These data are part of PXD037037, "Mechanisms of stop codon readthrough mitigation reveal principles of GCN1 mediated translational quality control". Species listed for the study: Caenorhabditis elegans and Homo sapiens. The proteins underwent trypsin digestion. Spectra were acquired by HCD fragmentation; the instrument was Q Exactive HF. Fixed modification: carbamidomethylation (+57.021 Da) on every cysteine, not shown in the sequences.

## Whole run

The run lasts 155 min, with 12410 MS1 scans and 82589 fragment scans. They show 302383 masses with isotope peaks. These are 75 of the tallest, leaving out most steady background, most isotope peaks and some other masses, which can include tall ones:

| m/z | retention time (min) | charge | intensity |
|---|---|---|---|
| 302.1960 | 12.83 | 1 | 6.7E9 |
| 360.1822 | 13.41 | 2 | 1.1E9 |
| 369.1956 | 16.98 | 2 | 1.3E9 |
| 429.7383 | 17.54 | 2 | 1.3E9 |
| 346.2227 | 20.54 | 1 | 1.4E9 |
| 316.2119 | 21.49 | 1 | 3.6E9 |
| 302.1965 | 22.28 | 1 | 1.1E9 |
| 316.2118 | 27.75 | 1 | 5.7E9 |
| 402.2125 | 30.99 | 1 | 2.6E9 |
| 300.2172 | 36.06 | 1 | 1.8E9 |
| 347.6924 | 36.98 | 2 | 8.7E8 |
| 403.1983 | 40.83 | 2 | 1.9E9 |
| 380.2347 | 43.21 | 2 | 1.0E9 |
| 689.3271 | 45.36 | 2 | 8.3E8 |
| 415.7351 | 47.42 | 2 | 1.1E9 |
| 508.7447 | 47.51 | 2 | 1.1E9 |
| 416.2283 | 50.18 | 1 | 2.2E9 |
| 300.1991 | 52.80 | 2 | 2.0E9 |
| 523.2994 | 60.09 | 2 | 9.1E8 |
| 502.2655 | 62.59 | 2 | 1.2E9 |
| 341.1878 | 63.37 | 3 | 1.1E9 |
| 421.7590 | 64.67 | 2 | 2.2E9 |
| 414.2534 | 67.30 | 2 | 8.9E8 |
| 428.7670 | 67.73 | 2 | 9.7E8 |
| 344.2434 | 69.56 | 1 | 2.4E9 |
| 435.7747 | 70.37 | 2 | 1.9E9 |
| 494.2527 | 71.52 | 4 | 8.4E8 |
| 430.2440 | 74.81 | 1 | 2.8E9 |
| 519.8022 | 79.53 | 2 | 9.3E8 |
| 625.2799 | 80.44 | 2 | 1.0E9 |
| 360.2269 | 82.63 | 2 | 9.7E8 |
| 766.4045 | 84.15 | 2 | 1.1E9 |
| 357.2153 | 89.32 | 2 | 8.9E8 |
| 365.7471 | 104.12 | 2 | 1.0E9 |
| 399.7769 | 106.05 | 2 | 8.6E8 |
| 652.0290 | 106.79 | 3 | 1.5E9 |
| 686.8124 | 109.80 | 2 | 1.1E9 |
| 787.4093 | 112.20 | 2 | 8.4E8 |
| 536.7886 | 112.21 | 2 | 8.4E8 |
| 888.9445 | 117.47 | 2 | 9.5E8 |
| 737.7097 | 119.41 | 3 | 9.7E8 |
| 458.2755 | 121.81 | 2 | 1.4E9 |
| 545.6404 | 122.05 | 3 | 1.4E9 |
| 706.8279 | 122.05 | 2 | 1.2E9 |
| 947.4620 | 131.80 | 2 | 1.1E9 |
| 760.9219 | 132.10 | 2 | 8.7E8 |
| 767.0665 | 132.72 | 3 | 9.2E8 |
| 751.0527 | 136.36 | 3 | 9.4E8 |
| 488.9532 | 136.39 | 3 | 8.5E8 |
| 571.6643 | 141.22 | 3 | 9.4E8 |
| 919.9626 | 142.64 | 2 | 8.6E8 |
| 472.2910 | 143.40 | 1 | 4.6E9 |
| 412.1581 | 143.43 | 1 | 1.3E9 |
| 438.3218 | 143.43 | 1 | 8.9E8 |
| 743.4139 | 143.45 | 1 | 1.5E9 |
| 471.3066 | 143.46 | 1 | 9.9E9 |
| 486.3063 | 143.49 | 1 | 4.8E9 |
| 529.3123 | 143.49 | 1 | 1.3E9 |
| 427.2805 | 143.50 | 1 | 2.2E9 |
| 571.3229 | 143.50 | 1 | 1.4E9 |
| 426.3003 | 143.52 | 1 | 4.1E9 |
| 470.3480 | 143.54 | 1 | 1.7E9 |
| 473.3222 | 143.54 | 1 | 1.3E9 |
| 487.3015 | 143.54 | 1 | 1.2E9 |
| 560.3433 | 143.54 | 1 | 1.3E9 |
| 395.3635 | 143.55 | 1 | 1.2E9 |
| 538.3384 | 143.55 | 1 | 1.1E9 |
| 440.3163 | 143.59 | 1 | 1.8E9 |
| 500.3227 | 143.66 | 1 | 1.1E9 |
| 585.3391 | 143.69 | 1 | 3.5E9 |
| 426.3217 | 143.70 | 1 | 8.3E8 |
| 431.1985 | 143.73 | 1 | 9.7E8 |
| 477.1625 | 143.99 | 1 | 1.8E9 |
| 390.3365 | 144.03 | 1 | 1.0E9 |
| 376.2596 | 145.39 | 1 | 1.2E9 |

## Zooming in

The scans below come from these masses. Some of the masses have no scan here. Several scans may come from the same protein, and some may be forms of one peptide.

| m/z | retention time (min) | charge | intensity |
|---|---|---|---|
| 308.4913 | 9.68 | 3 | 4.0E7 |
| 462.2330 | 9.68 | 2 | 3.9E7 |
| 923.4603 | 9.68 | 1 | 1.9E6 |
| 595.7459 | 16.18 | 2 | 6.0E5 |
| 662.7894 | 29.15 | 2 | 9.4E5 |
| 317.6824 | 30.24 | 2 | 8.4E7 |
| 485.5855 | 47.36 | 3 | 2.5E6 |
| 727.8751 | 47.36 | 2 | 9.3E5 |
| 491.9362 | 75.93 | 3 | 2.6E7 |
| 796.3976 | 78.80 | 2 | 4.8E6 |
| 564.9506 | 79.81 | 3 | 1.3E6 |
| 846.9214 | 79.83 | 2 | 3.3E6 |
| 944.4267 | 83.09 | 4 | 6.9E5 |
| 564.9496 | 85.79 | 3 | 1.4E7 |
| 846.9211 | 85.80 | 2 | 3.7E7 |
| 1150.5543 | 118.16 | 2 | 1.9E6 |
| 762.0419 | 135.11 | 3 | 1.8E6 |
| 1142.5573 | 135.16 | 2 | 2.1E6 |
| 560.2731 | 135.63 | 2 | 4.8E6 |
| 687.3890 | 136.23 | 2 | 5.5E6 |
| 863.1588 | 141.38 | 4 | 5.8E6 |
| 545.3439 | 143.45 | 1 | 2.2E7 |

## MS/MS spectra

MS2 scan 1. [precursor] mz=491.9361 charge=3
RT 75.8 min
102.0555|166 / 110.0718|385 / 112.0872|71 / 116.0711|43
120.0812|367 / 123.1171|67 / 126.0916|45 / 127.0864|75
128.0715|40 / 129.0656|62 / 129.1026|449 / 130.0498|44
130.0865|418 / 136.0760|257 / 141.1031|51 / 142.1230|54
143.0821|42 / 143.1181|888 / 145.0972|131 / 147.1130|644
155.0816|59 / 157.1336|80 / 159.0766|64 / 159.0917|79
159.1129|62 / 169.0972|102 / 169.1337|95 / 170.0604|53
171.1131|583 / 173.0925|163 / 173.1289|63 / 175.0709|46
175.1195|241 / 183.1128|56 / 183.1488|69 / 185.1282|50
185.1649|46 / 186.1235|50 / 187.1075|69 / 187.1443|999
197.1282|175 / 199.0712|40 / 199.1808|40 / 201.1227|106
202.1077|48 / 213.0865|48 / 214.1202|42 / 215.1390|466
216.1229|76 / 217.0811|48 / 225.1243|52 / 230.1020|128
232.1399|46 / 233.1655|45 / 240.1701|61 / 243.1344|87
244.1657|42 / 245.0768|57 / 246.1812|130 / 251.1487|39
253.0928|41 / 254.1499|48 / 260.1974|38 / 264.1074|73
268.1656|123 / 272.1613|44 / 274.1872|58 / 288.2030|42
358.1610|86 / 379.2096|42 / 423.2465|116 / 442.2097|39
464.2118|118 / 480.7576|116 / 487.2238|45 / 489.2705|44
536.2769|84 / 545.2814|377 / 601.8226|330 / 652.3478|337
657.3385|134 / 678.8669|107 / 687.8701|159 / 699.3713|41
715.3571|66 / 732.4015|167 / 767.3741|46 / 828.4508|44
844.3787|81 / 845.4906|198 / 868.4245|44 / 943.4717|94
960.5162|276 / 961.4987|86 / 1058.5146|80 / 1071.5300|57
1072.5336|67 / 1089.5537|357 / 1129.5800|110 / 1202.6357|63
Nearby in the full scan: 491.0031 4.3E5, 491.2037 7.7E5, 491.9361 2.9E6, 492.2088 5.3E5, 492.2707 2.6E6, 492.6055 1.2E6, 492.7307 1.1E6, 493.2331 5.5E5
Peak identities: y1 +K at 147.11; y2 +V at 246.18; y4 +EN at 489.27; y6 +SR at 732.40; y7 +L at 845.49; y7++ at 423.25; y8 +D at 960.52; y8++ at 480.76; y9 +E at 1089.55; y9++ at 545.28; y10 +L at 1202.64; y10++ at 601.82; y11++ +T at 652.35; y12++ +A at 687.87; b2 +VA at 171.11; b3 +T at 272.16; y1-H2O at 129.10; y1-NH3 at 130.09; y7-NH3 at 828.45; y9-NH3 at 1072.53; y9-H2O++ at 536.28; y12-H2O++ at 678.87; b3-H2O at 254.15; a2 at 143.12; a3 at 244.17; int. AT-CO at 145.10; int. AT-H2O at 155.08; int. AT at 173.09; int. LS-CO at 173.13; int. LS-H2O at 183.11; int. NV-CO at 186.12; int. TL-CO at 187.14; int. TL-H2O at 197.13; int. LS at 201.12; int. NV at 214.12; int. TL at 215.14; int. ED-CO at 217.08; int. LE-H2O at 225.12; int. LE at 243.13; int. ED at 245.08; int. LED at 358.16; int. SREN at 487.22; immonium E at 102.06; immonium R-NH3 at 112.09
Proposed sequence: VATLEDLSRENVK
Est. probability: 0.99

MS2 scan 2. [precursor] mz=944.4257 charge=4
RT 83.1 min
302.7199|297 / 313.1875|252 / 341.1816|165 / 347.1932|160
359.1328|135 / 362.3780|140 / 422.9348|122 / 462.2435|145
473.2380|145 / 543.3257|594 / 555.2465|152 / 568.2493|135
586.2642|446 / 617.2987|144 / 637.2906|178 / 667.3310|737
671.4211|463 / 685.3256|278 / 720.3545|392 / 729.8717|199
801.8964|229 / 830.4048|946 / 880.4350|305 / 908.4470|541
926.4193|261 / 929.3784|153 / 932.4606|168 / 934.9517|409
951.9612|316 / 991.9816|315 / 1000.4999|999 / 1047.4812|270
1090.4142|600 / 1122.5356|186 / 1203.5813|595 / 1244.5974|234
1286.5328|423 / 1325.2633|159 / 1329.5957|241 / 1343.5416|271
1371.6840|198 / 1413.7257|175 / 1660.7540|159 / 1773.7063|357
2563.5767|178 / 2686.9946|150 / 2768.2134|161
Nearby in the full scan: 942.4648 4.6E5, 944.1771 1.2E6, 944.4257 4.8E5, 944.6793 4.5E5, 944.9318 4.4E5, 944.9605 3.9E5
Peak identities: y5 at 543.33; y6 +K at 671.42; y14 at 1371.68; y15++ +S at 729.87; y17++ +GS at 801.90; y18++ +G at 830.40; y20++ +GV at 908.45; y21++ +S at 951.96; y22++ +P at 1000.50; y22+++ at 667.33; y24++ +DE at 1122.54; b9 at 1090.41; b11 +PV at 1286.53; b12 +G at 1343.54; b15 +WDE at 1773.71; y22-NH3++ at 991.98; int. DKP at 341.18; int. GWD at 359.13
Proposed sequence: SYQDESHNEPVGWDEPSGVGGSSGAGGQQSDKPTGLR selected as M+2
Est. probability: 0.90

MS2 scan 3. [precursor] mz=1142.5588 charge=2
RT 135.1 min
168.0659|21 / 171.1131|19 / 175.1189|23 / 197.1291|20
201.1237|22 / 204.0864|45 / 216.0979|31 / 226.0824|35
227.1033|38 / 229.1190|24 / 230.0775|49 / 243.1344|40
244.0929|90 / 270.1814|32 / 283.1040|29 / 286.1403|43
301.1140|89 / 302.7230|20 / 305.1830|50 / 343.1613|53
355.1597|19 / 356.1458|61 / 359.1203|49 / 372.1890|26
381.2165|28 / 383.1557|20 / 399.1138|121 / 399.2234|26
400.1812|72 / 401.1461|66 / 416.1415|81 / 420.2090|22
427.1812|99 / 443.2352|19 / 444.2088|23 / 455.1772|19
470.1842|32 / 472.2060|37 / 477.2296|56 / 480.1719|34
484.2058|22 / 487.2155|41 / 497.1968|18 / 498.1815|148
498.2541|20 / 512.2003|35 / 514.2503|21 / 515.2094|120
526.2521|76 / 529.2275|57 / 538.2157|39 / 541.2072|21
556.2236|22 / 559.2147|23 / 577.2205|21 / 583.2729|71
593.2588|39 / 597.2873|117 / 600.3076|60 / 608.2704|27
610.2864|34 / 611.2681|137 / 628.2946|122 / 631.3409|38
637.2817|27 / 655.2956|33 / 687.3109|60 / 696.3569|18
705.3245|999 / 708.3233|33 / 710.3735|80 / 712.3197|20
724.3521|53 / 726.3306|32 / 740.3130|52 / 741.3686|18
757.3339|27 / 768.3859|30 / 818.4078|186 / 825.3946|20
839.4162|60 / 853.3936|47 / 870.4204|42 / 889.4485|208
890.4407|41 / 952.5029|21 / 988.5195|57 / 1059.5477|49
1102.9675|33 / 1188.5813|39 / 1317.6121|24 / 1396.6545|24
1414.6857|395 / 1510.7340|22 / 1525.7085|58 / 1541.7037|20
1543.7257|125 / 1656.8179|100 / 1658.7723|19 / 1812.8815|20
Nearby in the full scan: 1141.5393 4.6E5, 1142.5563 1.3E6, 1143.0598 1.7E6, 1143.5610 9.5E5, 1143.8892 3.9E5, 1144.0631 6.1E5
Peak identities: y3 +SAK at 305.18; y4 +D at 420.21; y5 +G at 477.23; y6 +M at 608.27; y7 +P at 705.32; y8 +L at 818.41; y9 +A at 889.45; y10 +V at 988.52; y11 +A at 1059.55; y12 +E at 1188.58; y13 +E at 1317.61; y14 +P at 1414.69; y15 +E at 1543.73; y16 +I at 1656.82; y18 +GV at 1812.88; b2 +ID at 229.12; b3 +N at 343.16; b4 +E at 472.21; b5 +G at 529.23; b6 +V at 628.29; b7 +I at 741.37; b8 +E at 870.42; y7-H2O at 687.31; y14-H2O at 1396.65; y15-H2O at 1525.71; b4-NH3 at 455.18; b5-NH3 at 512.20; b6-H2O at 610.29; b6-NH3 at 611.27; b7-NH3 at 724.35; b8-NH3 at 853.39; a2 at 201.12; a4 at 444.21; int. AV at 171.11; int. NE-CO at 216.10; int. NE-H2O at 226.08; int. EP at 227.10; int. DN at 230.08; int. IE at 243.13; int. NE at 244.09; int. GVI at 270.18; int. NEG-H2O at 283.10; int. EGV at 286.14; int. NEG at 301.11; int. EPE at 356.15; int. DNE at 359.12; int. EGVI at 399.22; int. NEGV at 400.18; int. PMGD at 401.15; int. DNEG at 416.14; int. PEEA at 427.18; int. PEEAV at 526.25; int. PMGDSA at 559.21; int. PEEAVA at 597.29
Proposed sequence: IDNEGVIEPEEAVALPMGDSAK
Est. probability: 0.99

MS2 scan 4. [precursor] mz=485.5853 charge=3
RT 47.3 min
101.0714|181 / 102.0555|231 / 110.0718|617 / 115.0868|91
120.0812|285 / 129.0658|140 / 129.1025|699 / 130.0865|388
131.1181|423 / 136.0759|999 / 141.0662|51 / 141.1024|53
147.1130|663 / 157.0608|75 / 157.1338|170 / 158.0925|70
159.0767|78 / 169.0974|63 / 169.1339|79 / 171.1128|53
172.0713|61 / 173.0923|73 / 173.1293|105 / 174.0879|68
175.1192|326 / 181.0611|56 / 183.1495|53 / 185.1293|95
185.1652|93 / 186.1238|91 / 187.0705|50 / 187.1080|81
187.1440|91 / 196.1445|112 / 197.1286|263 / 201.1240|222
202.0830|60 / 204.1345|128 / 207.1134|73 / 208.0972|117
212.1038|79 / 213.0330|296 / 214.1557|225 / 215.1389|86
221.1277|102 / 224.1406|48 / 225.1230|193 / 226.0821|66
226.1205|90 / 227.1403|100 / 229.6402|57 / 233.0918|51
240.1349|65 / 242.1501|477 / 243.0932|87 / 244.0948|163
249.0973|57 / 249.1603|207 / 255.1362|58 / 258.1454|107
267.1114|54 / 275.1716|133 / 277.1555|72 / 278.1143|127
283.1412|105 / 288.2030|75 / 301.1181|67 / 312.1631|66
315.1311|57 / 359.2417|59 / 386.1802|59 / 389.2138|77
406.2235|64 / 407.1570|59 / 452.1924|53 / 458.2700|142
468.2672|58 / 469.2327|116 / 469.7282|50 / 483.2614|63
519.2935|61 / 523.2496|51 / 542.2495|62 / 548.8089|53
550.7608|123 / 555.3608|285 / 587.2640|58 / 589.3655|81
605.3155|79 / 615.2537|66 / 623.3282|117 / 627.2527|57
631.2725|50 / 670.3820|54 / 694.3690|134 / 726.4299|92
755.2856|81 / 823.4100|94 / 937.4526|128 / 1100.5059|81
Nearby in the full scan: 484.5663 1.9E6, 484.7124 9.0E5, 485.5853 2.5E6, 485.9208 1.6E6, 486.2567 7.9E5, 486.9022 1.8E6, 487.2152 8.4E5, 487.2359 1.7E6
Peak identities: y1 +K at 147.11; y2 +G at 204.13; y3 +A at 275.17; y4 +N at 389.21; y6 +HP at 623.33; y6++ at 312.16; y7 +A at 694.37; y8 +E at 823.41; y9 +N at 937.45; y9++ at 469.23; y10 +Y at 1100.51; y10++ at 550.76; b2 +IQ at 242.15; y1-H2O at 129.10; y1-NH3 at 130.09; y2-H2O at 186.12; y2-NH3 at 187.11; y3-NH3 at 258.15; y10-NH3++ at 542.25; b2-H2O at 224.14; b2-NH3 at 225.12; a2 at 214.16; int. PNA at 283.14; int. NEA at 315.13; int. YNE at 407.16; int. NEAH at 452.19; immonium Q at 101.07; immonium E at 102.06; immonium H at 110.07; immonium Y at 136.08
Proposed sequence: IQIYNEAHPNAGK
Est. probability: 0.99

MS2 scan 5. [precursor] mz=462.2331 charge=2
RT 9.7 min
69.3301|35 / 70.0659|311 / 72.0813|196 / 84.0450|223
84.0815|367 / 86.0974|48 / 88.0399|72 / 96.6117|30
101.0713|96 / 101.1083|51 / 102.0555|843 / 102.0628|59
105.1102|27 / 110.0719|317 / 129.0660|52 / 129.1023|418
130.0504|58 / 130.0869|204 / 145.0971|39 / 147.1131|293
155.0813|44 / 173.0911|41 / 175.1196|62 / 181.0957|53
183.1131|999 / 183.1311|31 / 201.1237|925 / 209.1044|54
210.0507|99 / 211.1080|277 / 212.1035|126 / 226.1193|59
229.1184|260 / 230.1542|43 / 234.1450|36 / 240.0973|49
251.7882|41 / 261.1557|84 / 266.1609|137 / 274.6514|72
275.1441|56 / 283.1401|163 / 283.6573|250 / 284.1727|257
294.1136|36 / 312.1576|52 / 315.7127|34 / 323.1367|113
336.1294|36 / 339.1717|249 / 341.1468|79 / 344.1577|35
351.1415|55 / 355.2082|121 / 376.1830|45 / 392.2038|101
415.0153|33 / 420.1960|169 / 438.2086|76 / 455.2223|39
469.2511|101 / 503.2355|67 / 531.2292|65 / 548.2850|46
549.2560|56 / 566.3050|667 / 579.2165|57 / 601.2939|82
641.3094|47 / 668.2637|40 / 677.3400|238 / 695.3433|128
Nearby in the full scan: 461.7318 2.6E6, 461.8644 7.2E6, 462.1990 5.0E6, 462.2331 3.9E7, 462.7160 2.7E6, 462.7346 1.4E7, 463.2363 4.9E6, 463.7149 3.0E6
Peak identities: y1 +K at 147.11; y2 +H at 284.17; y3 +A at 355.21; y4 +N at 469.25; y5 +P at 566.31; y5++ at 283.66; y6 +E at 695.34; b2 +EV at 229.12; b4 +EP at 455.22; y1-H2O at 129.10; y1-NH3 at 130.09; y2-H2O at 266.16; y5-NH3++ at 275.14; y6-H2O at 677.34; y6-H2O++ at 339.17; b2-H2O at 211.11; a1 at 102.06; a2 at 201.12; int. AH at 209.10; int. PN at 212.10; int. PNA at 283.14; int. EPN-H2O at 323.14; int. EPN at 341.15; int. PNAH at 420.20; immonium P at 70.07; immonium V at 72.08; immonium E-H2O at 84.05; immonium K-NH3 at 84.08; immonium K at 101.11; immonium H at 110.07
Proposed sequence: EVEPNAHK
Est. probability: 0.99

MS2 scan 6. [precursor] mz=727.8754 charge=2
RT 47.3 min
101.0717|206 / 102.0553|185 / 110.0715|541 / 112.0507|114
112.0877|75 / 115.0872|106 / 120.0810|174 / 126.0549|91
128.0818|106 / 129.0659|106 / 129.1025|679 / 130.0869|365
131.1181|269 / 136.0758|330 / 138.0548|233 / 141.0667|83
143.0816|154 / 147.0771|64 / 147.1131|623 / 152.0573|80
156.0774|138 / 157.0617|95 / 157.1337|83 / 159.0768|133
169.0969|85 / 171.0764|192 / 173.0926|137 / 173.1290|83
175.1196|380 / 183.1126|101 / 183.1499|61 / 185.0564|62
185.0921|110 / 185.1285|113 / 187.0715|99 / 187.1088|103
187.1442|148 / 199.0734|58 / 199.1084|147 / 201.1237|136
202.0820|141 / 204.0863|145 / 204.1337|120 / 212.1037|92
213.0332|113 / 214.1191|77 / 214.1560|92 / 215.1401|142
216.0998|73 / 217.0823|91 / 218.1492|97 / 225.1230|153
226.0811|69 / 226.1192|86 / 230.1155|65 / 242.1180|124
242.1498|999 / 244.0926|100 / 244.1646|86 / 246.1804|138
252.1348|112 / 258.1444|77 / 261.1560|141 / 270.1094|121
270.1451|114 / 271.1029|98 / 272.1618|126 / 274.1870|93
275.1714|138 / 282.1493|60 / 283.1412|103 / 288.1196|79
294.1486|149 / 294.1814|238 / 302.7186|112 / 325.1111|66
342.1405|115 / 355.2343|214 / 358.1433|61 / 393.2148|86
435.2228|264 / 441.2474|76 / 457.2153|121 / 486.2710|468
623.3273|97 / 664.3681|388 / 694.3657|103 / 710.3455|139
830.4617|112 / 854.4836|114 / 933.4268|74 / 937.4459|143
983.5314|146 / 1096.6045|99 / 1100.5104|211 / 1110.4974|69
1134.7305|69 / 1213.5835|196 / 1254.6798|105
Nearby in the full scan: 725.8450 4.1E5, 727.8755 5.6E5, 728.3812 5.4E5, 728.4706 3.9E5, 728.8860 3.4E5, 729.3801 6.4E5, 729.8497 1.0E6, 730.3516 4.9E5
Same neutral mass as scan 4, at another charge and at about the same time. The peaks in common include scan 4's b2, y1, y2, y3, y6, y7, y9 and y10.
Peak identities: y1 +K at 147.11; y2 +G at 204.13; y3 +A at 275.17; y5 +PN at 486.27; y6 +H at 623.33; y7 +A at 694.37; y9 +NE at 937.45; y10 +Y at 1100.51; y11 +I at 1213.58; b2 +IQ at 242.15; b3 +I at 355.23; y1-H2O at 129.10; y1-NH3 at 130.09; y2-NH3 at 187.11; y3-NH3 at 258.14; b2-NH3 at 225.12; a2 at 214.16; int. PNA at 283.14; immonium Q at 101.07; immonium E at 102.06; immonium H at 110.07; immonium Y at 136.08
Proposed sequence: IQIYNEAHPNAGK
Est. probability: 0.99
Likely interfering peptide: NSSALEQHTTIVR (2+, m/z 728.38): y1 at 175.12; b2 at 202.08; y2 at 274.19; y7 at 854.48; y8 at 983.53; y9 at 1096.60; y11 at 1254.68

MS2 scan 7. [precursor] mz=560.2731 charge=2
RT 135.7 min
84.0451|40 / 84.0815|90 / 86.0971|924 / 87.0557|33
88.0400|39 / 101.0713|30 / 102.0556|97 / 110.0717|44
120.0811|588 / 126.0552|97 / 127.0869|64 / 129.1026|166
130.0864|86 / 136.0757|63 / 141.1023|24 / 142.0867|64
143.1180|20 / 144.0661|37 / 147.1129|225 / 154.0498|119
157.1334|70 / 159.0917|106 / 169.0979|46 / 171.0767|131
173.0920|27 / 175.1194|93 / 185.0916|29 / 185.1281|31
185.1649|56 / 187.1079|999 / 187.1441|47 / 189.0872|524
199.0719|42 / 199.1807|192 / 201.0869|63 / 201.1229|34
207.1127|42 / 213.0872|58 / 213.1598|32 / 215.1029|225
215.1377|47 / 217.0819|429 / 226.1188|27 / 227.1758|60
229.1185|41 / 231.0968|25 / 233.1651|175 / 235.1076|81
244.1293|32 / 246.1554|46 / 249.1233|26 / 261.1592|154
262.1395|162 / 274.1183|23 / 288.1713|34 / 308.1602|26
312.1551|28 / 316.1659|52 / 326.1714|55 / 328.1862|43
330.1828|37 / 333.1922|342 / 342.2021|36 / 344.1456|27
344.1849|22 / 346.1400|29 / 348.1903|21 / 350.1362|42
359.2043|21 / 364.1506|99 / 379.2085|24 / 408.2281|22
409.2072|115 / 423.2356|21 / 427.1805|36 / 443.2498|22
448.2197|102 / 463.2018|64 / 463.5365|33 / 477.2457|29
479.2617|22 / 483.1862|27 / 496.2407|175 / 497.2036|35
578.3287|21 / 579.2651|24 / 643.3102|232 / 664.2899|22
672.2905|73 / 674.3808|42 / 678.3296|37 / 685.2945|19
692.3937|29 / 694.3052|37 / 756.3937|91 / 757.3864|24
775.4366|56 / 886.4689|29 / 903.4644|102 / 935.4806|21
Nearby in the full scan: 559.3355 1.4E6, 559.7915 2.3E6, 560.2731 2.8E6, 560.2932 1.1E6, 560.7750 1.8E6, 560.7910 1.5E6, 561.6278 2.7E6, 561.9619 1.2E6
Peak identities: y1 +K at 147.11; y2 +D at 262.14; y3 +F at 409.21; y4 +S at 496.24; y5 +F at 643.31; y6 +L at 756.39; y7 +F at 903.46; b2 +SE at 217.08; b3 +F at 364.15; y1-H2O at 129.10; y1-NH3 at 130.09; y2-H2O at 244.13; b2-H2O at 199.07; b3-H2O at 346.14; a2 at 189.09; int. FS-CO at 207.11; int. FL-CO at 233.17; int. FS at 235.11; int. FL at 261.16; int. LFS-H2O at 330.18; int. LFS at 348.19; int. SFD at 350.14; int. FLF at 408.23; int. FSFD at 497.20; immonium E-H2O at 84.05; immonium K-NH3 at 84.08; immonium L/I at 86.10; immonium D at 88.04; immonium E at 102.06; immonium F at 120.08
Proposed sequence: SEFLFSFDK
Est. probability: 0.99

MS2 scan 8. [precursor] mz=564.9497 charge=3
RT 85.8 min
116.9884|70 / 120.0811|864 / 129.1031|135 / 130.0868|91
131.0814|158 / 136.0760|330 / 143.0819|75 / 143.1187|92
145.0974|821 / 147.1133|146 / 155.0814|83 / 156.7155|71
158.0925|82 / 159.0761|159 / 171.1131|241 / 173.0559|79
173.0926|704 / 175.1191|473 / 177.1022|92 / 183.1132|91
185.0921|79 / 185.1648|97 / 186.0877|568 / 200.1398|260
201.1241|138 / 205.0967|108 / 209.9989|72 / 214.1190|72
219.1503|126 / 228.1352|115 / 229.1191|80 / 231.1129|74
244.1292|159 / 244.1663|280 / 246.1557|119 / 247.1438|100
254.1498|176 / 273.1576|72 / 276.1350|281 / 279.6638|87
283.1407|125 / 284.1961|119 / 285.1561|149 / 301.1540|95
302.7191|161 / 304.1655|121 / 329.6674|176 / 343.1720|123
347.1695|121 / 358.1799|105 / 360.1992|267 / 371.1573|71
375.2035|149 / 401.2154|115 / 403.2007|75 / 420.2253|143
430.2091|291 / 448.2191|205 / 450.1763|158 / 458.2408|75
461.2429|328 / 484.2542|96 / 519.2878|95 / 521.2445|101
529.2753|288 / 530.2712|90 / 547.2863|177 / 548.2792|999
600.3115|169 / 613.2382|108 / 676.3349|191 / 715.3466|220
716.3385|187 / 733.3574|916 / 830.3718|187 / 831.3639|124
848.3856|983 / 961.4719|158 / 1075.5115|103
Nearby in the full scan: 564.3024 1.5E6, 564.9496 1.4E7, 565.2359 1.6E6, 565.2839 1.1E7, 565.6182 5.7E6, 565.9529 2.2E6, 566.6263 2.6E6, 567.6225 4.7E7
Peak identities: y1 +R at 175.12; y2 +A at 246.16; y3 +N at 360.20; y4 +T at 461.24; y5 +S at 548.28; y6 +Q at 676.33; y7 +G at 733.36; y8 +D at 848.39; y9 +I at 961.47; y10 +N at 1075.51; b2 +TA at 173.09; b3 +A at 244.13; b4 +G at 301.15; b5 +F at 448.22; b6 +V at 547.29; y1-NH3 at 158.09; y3-NH3 at 343.17; y5-H2O at 530.27; y6-H2O++ at 329.67; y7-NH3 at 716.34; y7-H2O++ at 358.18; y8-H2O at 830.37; y8-NH3 at 831.36; b2-H2O at 155.08; b4-H2O at 283.14; b5-H2O at 430.21; b6-H2O at 529.28; b7-H2O at 600.31; b8-NH3 at 715.35; a2 at 145.10; a4 at 273.16; a5 at 420.23; int. AA at 143.08; int. VA-CO at 143.12; int. VA at 171.11; int. DG at 173.06; int. GF-CO at 177.10; int. AN at 186.09; int. NI-CO at 200.14; int. ID-CO at 201.12; int. GF at 205.10; int. FV-CO at 219.15; int. NI at 228.14; int. ID at 229.12; int. FV at 247.14; int. AGF at 276.14; int. VAN at 285.16; int. GFV at 304.17; int. AAGF at 347.17; int. AGFV at 375.20; immonium F at 120.08
Proposed sequence: TAAGFVANIDGQSTNAR
Est. probability: 0.99

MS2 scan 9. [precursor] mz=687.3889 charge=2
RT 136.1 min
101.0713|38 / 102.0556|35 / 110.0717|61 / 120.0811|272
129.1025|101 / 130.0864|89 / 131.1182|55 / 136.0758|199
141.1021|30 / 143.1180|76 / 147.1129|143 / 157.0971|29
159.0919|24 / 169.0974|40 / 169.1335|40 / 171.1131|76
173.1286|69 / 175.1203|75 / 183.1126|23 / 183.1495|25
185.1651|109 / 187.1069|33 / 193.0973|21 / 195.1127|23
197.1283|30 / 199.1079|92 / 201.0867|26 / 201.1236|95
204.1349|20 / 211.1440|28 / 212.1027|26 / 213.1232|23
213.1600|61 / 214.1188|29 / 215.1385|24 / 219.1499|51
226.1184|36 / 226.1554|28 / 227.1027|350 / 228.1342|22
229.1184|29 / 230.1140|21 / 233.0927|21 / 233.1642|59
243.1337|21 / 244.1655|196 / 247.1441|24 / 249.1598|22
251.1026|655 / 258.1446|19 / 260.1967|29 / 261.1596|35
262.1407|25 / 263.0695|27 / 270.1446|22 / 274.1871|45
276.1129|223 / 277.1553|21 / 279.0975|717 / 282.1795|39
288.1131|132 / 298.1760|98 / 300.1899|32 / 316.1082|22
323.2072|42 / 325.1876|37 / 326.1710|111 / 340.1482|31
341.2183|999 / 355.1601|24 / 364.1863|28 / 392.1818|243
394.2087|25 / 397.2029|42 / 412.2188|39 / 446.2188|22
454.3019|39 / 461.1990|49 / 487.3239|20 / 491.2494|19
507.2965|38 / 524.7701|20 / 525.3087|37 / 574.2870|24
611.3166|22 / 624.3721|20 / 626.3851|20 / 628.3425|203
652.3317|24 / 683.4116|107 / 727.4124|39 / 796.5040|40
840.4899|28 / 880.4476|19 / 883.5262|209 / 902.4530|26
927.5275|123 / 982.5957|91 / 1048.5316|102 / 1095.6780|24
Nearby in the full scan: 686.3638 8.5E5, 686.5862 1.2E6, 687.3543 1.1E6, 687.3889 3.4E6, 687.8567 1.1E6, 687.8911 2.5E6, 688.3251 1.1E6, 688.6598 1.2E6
Peak identities: y1 +K at 147.11; y2 +P at 244.17; y3 +P at 341.22; y4 +L at 454.30; y6 +AT at 626.39; y7 +G at 683.41; y9 +SL at 883.53; y10 +V at 982.60; y11 +L at 1095.68; b2 +DY at 279.10; b3 +L at 392.18; b4 +V at 491.25; y1-H2O at 129.10; y1-NH3 at 130.09; y2-H2O at 226.16; y3-H2O at 323.21; a2 at 251.10; a3 at 364.19; int. LG-CO at 143.12; int. VS-H2O at 169.10; int. LG at 171.11; int. SL-CO at 173.13; int. SL-H2O at 183.11; int. LP-CO at 183.15; int. LV-CO at 185.17; int. VS at 187.11; int. PP at 195.11; int. TL-H2O at 197.13; int. SL at 201.12; int. LP at 211.14; int. GAT-H2O at 212.10; int. LV at 213.16; int. TL at 215.14; int. GAT at 230.11; int. YL-CO at 249.16; int. SLG at 258.14; int. YL at 277.16; int. LVS-H2O at 282.18; int. LVS at 300.19; immonium Y at 136.08
Proposed sequence: DYLVSLGATLPPK
Est. probability: 0.99

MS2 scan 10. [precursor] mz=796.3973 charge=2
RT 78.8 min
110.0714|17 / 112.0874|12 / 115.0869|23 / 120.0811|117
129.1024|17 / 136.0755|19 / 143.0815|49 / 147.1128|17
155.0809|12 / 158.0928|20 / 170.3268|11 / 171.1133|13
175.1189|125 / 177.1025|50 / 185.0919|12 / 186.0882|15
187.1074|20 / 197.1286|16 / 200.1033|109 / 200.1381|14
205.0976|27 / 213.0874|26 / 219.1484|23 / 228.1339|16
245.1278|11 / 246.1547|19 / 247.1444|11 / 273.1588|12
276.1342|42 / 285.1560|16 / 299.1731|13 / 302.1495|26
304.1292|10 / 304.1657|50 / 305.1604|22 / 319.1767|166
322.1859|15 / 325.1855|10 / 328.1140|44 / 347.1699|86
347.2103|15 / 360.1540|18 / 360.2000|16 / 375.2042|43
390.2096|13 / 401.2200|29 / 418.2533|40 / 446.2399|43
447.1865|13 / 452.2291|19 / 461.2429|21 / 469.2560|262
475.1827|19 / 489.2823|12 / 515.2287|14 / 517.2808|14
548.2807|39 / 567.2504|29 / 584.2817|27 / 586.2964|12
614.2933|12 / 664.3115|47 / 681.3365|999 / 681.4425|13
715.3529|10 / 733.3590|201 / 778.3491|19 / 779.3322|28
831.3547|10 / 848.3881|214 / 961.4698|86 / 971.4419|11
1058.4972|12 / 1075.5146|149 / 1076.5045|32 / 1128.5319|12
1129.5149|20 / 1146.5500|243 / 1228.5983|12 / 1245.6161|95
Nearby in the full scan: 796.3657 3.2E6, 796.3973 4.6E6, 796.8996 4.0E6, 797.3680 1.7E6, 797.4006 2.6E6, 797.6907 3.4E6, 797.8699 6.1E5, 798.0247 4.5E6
Relative to scan 8, the neutral mass is about 101.05 Da lighter. The peaks in common include that scan's y2, y3, y4, y5, y7, y8, y9 and y10. Moved by the same mass: that scan's b3 to 143.08 (b2 here), b4 to 200.10 (b3 here), b5 to 347.17 (b4 here), b6 to 446.24 (b5 here).
Peak identities: y1 +R at 175.12; y2 +A at 246.15; y3 +N at 360.20; y4 +T at 461.24; y5 +S at 548.28; y7 +GQ at 733.36; y8 +D at 848.39; y9 +I at 961.47; y10 +N at 1075.51; y11 +A at 1146.55; y12 +V at 1245.62; b2 +AA at 143.08; b3 +G at 200.10; b4 +F at 347.17; b5 +V at 446.24; b6 +A at 517.28; y1-NH3 at 158.09; y7-H2O at 715.35; y8-NH3 at 831.35; y10-NH3 at 1058.50; y11-H2O at 1128.53; y11-NH3 at 1129.51; y12-NH3 at 1228.60; b7-NH3 at 614.29; a2 at 115.09; a4 at 319.18; a6 at 489.28; int. VA at 171.11; int. GF-CO at 177.10; int. AN at 186.09; int. NI-CO at 200.14; int. GF at 205.10; int. FV-CO at 219.15; int. NI at 228.13; int. FV at 247.14; int. AGF at 276.13; int. VAN at 285.16; int. ANI at 299.17; int. GFV at 304.17; int. AGFV at 375.20; immonium R-NH3 at 112.09; immonium F at 120.08
Proposed sequence: AAGFVANIDGQSTNAR
Est. probability: 0.99

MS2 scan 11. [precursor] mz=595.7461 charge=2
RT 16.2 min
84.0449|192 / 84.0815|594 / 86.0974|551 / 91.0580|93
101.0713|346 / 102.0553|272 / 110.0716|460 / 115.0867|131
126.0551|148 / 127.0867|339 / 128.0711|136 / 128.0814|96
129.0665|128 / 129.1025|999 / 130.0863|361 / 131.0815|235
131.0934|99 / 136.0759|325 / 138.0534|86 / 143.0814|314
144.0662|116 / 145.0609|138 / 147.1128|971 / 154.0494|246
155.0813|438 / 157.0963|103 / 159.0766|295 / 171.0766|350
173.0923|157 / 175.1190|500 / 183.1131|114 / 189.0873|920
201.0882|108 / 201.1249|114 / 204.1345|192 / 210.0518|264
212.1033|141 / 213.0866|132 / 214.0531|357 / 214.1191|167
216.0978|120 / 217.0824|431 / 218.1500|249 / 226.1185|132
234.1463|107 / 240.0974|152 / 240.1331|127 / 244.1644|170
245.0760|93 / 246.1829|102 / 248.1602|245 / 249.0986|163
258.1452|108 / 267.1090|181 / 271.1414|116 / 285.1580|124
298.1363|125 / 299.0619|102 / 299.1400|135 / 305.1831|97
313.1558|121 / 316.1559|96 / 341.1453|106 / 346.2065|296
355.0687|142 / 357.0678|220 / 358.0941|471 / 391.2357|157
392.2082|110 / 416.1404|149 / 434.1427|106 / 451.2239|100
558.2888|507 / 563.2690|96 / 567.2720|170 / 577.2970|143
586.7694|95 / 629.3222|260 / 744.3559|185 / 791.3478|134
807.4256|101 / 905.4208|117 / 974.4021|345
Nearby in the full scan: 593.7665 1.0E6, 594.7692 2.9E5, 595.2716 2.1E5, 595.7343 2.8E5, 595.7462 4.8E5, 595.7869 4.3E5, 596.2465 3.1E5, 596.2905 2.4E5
Peak identities: y1 +K at 147.11; y2 +A at 218.15; y4 +GA at 346.21; y6 +PD at 558.29; y7 +A at 629.32; y8 +D at 744.36; y10 +DD at 974.40; b2 +SE at 217.08; y1-H2O at 129.10; y1-NH3 at 130.09; y2-NH3 at 201.12; a2 at 189.09; int. APDG at 341.15; immonium E-H2O at 84.04; immonium K-NH3 at 84.08; immonium E at 102.06
Proposed sequence: SEDDDAPDGAAK
Est. probability: 0.95

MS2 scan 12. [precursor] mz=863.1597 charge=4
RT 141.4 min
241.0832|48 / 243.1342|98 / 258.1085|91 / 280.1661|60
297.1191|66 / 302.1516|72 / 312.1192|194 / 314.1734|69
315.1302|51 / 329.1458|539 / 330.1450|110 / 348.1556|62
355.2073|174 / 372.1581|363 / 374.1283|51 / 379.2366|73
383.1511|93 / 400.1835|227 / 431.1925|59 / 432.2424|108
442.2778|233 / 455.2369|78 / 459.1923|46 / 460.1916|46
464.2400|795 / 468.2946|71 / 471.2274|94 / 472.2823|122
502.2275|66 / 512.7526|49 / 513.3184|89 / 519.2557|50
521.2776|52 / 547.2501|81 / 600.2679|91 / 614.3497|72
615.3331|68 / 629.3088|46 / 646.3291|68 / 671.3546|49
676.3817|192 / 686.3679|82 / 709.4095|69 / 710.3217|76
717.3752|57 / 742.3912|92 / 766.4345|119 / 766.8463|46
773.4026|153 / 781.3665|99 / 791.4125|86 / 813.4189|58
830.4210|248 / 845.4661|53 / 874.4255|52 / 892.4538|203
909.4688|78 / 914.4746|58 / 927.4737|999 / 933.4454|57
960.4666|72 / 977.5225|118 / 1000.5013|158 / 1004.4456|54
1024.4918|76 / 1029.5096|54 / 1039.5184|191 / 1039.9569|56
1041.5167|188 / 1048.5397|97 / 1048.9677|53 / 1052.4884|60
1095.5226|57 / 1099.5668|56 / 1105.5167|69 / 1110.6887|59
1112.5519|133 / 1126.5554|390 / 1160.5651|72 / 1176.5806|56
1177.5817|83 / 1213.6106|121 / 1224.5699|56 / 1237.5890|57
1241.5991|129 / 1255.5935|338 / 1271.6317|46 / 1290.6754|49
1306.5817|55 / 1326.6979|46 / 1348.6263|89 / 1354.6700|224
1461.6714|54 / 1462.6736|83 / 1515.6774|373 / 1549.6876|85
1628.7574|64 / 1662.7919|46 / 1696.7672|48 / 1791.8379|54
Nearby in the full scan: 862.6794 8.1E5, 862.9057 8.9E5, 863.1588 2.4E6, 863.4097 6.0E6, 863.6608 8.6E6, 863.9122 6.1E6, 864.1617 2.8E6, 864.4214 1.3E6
Peak identities: y3 +HAK at 355.21; y4 +L at 468.29; y5 +M[Oxidation] at 615.33; y6 +A at 686.37; y7 +S at 773.40; y8 +G at 830.42; y9 +P at 927.47; y9++ at 464.24; y10 +N at 1041.52; y11 +A at 1112.55; y12 +E at 1241.60; y13 +I at 1354.67; y20++ at 1048.54; b3 +AQE at 329.15; b4 +A at 400.18; b5 +F at 547.25; y9-H2O at 909.47; y9-CH4SO++ at 432.24; y9-H2O++ at 455.24; y10-CH4SO at 977.52; y10-NH3 at 1024.49; y10-NH3++ at 512.75; y11-NH3 at 1095.52; y12-NH3 at 1224.57; y13-CH4SO at 1290.68; b3-NH3 at 312.12; b19-NH3++ at 1004.45; b20-NH3++ at 1039.96; a5 at 519.26; int. IE at 243.13; int. QE at 258.11; int. EAN-H2O at 297.12; int. AIE at 314.17; int. EAN at 315.13; int. EAF-H2O at 330.15; int. EAF at 348.16; int. SNGD at 374.13
Proposed sequence: AQEAFSNGDFDTALTHFTAAIEANPGSAM[Oxidation]LHAK
Est. probability: 0.90

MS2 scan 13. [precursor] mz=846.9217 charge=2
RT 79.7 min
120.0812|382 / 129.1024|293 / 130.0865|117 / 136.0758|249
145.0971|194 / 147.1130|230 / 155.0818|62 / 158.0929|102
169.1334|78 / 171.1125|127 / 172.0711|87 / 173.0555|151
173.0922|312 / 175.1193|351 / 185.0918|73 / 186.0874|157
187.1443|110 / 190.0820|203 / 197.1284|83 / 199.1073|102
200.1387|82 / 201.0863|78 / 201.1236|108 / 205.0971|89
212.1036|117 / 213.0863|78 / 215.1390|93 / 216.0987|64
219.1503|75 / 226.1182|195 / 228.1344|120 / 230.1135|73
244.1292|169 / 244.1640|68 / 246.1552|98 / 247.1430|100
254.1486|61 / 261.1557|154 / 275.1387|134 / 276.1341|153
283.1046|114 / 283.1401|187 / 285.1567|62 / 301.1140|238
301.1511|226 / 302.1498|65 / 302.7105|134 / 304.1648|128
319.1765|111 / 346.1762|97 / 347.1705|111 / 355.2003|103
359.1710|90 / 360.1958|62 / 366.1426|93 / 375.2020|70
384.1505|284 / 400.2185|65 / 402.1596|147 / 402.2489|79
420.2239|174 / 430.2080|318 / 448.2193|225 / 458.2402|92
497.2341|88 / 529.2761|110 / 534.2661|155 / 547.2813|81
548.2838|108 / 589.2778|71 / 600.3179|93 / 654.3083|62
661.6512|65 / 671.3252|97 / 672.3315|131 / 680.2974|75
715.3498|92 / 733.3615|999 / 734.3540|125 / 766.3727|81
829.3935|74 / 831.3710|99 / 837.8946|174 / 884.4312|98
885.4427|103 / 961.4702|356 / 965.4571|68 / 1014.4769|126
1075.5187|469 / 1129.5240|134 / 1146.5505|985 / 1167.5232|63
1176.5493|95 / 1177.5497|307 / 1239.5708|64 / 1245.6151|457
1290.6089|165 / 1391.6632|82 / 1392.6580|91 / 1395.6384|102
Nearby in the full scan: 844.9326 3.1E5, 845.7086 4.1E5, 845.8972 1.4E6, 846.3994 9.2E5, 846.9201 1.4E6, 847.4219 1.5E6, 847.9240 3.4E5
Same neutral mass as scan 8, at another charge, but 6 min earlier. Recurring here: that scan's b6, y1, y2, y3, y5, y7, y9 and y10.
Peak identities: y1 +R at 175.12; y2 +A at 246.16; y3 +N at 360.20; y5 +ST at 548.28; y7 +GQ at 733.36; y9 +ID at 961.47; y10 +N at 1075.52; y11 +A at 1146.55; y12 +V at 1245.62; b2 +TA at 173.09; b3 +A at 244.13; b4 +G at 301.15; b5 +F at 448.22; b6 +V at 547.28; y1-NH3 at 158.09; y8-NH3 at 831.37; y11-NH3 at 1129.52; b2-H2O at 155.08; b3-H2O at 226.12; b4-H2O at 283.14; b5-H2O at 430.21; b6-H2O at 529.28; b7-H2O at 600.32; b8-NH3 at 715.35; a2 at 145.10; a5 at 420.22; int. VA at 171.11; int. DG at 173.06; int. AN at 186.09; int. NI-CO at 200.14; int. GF at 205.10; int. QS at 216.10; int. FV-CO at 219.15; int. NI at 228.13; int. FV at 247.14; int. AGF at 276.13; int. VAN at 285.16; int. DGQ at 301.11; int. GFV at 304.16; int. AAGF at 347.17; int. AGFV at 375.20; immonium F at 120.08
Proposed sequence: TAAGFVANIDGQSTNAR
Est. probability: 0.99

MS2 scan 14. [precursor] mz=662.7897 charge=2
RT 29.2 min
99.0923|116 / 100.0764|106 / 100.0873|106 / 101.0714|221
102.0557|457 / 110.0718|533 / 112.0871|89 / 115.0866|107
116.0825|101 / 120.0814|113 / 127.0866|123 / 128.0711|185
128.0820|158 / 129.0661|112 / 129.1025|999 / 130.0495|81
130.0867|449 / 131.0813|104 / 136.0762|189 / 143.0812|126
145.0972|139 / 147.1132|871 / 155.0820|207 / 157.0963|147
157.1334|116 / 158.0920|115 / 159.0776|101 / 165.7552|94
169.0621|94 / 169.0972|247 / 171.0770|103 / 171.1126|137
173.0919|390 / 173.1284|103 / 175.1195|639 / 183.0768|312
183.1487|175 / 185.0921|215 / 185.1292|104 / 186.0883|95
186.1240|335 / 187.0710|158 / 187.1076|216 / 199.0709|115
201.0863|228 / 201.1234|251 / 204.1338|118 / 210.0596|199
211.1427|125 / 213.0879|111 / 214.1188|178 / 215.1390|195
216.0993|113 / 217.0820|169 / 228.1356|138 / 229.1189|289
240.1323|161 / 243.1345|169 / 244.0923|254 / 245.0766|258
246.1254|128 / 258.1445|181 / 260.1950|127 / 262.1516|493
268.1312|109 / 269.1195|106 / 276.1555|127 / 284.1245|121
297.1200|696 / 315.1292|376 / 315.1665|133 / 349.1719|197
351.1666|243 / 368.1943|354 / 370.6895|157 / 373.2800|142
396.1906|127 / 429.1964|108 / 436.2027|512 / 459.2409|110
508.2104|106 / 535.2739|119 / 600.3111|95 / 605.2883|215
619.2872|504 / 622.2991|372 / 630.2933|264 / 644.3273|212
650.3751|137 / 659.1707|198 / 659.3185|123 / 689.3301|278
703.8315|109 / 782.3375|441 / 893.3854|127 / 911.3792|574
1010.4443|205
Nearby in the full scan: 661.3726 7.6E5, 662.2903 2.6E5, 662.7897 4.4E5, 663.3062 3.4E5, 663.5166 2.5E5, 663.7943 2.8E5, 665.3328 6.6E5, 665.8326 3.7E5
Peak identities: y1 +K at 147.11; y3 +SD at 349.17; y4 +S at 436.20; y5 +V at 535.27; y6 +S at 622.30; y7 +C at 782.34; y8 +E at 911.38; y9 +V at 1010.44; b2 +EA at 201.09; b3 +N at 315.13; y1-H2O at 129.10; y1-NH3 at 130.09; y6-NH3 at 605.29; b2-H2O at 183.08; b3-H2O at 297.12; b4-H2O at 396.19; a1 at 102.06; a2 at 173.09
Proposed sequence: EANVECSVSSDK
Est. probability: 0.99

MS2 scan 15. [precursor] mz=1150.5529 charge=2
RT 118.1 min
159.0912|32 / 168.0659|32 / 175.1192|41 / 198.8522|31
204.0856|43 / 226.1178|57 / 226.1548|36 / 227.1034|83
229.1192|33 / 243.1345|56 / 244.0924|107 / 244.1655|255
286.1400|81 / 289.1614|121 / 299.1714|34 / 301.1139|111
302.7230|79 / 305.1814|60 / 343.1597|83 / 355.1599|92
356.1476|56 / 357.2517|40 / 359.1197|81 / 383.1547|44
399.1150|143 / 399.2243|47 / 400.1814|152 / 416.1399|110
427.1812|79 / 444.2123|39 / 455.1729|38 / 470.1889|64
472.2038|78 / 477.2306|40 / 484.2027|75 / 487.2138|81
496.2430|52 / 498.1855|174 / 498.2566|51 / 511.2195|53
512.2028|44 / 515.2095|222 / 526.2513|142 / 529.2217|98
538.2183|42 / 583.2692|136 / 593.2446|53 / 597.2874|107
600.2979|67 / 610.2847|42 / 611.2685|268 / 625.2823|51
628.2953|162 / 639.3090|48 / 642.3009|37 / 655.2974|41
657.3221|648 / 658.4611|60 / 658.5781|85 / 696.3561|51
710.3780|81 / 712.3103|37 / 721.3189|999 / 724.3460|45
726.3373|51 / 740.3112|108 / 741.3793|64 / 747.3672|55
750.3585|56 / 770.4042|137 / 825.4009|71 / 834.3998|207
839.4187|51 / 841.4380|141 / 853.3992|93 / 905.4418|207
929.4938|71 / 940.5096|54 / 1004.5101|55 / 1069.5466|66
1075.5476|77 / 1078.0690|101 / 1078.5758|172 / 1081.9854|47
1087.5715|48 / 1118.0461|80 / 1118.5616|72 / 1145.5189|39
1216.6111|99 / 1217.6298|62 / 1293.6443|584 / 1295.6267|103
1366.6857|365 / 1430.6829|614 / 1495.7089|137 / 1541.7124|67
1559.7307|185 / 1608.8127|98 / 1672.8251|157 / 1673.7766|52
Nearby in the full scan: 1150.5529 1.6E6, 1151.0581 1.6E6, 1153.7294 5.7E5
Against scan 3, the neutral mass is about 15.99 Da heavier. Recurring here: that scan's b2, b3, b4, b5, b6, b7, y3 and y5. Moved by the same mass: that scan's y7 to 721.32, y8 to 834.40, y9 to 905.44, y10 to 1004.51, y11 to 1075.55.
Peak identities: y3 +SAK at 305.18; y5 +GD at 477.23; y7 +PM[Oxidation] at 721.32; y8 +L at 834.40; y9 +A at 905.44; y10 +V at 1004.51; y11 +A at 1075.55; y14 +PEE at 1430.68; y15 +E at 1559.73; y16 +I at 1672.83; b2 +ID at 229.12; b3 +N at 343.16; b4 +E at 472.20; b5 +G at 529.22; b6 +V at 628.30; b7 +I at 741.38; y7-CH4SO at 657.32; y8-CH4SO at 770.40; y9-CH4SO at 841.44; y10-CH4SO at 940.51; y14-CH4SO at 1366.69; y15-H2O at 1541.71; y16-CH4SO at 1608.81; b4-NH3 at 455.17; b5-H2O at 511.22; b5-NH3 at 512.20; b6-H2O at 610.28; b6-NH3 at 611.27; b7-NH3 at 724.35; b8-NH3 at 853.40; a4 at 444.21; a6 at 600.30; precursor-CH4SO++ at 1118.56; int. EGV at 286.14; int. NEG at 301.11; int. EPE at 356.15; int. DNE at 359.12; int. EGVI at 399.22; int. NEGV at 400.18; int. DNEG at 416.14; int. PEEA at 427.18; int. PEEAV at 526.25; int. PEEAVA at 597.29
Proposed sequence: IDNEGVIEPEEAVALPM[Oxidation]GDSAK
Est. probability: 0.99

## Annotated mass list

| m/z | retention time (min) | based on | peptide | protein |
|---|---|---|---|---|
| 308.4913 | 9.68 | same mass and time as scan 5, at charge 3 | EVEPNAHK | hip-1 |
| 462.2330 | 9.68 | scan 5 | EVEPNAHK | hip-1 |
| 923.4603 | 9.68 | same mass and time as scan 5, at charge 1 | EVEPNAHK | hip-1 |
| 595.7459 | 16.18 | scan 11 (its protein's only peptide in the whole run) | SEDDDAPDGAAK | ipla-3 (rests on one peptide) |
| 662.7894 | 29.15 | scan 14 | EANVECSVSSDK | dpl-1 |
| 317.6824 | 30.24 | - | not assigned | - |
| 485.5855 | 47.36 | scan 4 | IQIYNEAHPNAGK | mdt-28 |
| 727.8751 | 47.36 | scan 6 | IQIYNEAHPNAGK | mdt-28 |
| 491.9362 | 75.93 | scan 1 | VATLEDLSRENVK | ndua-2 |
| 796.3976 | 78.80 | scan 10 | AAGFVANIDGQSTNAR | Secreted protein (Q9XWU9) |
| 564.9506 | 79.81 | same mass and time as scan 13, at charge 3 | TAAGFVANIDGQSTNAR | Secreted protein (Q9XWU9) |
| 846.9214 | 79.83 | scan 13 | TAAGFVANIDGQSTNAR | Secreted protein (Q9XWU9) |
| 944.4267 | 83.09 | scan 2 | SYQDESHNEPVGWDEPSGVGGSSGAGGQQSDKPTGLR selected as M+2 | dpl-1 |
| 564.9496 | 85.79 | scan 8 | TAAGFVANIDGQSTNAR | Secreted protein (Q9XWU9) |
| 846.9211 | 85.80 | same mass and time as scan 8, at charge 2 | TAAGFVANIDGQSTNAR | Secreted protein (Q9XWU9) |
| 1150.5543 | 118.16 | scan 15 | IDNEGVIEPEEAVALPM[Oxidation]GDSAK | hip-1 |
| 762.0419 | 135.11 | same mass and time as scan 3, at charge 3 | IDNEGVIEPEEAVALPMGDSAK | hip-1 |
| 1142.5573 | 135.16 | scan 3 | IDNEGVIEPEEAVALPMGDSAK | hip-1 |
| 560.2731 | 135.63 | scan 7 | SEFLFSFDK | dpl-1 |
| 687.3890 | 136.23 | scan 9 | DYLVSLGATLPPK | hip-1 |
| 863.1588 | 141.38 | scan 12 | AQEAFSNGDFDTALTHFTAAIEANPGSAM[Oxidation]LHAK | hip-1 |
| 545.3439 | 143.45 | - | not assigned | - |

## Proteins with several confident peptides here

- Scans 2, 7 and 14: 3 peptides of Transcription factor dpl-1 (dpl-1, Q22703). These scans cover residues 38-74 and 227-247 of its 598 residues.
- Scans 3, 5, 9, 12 and 15: 4 peptides of STI1 domain-containing protein (hip-1, G5EE04). These scans cover residues 31-43, 84-105, 122-154 and 224-231 of its 422 residues.
- Scans 8, 10 and 13: 2 peptides of Secreted protein (CELE_Y37D8A.19, Q9XWU9). These scans cover residues 37-53 of its 101 residues.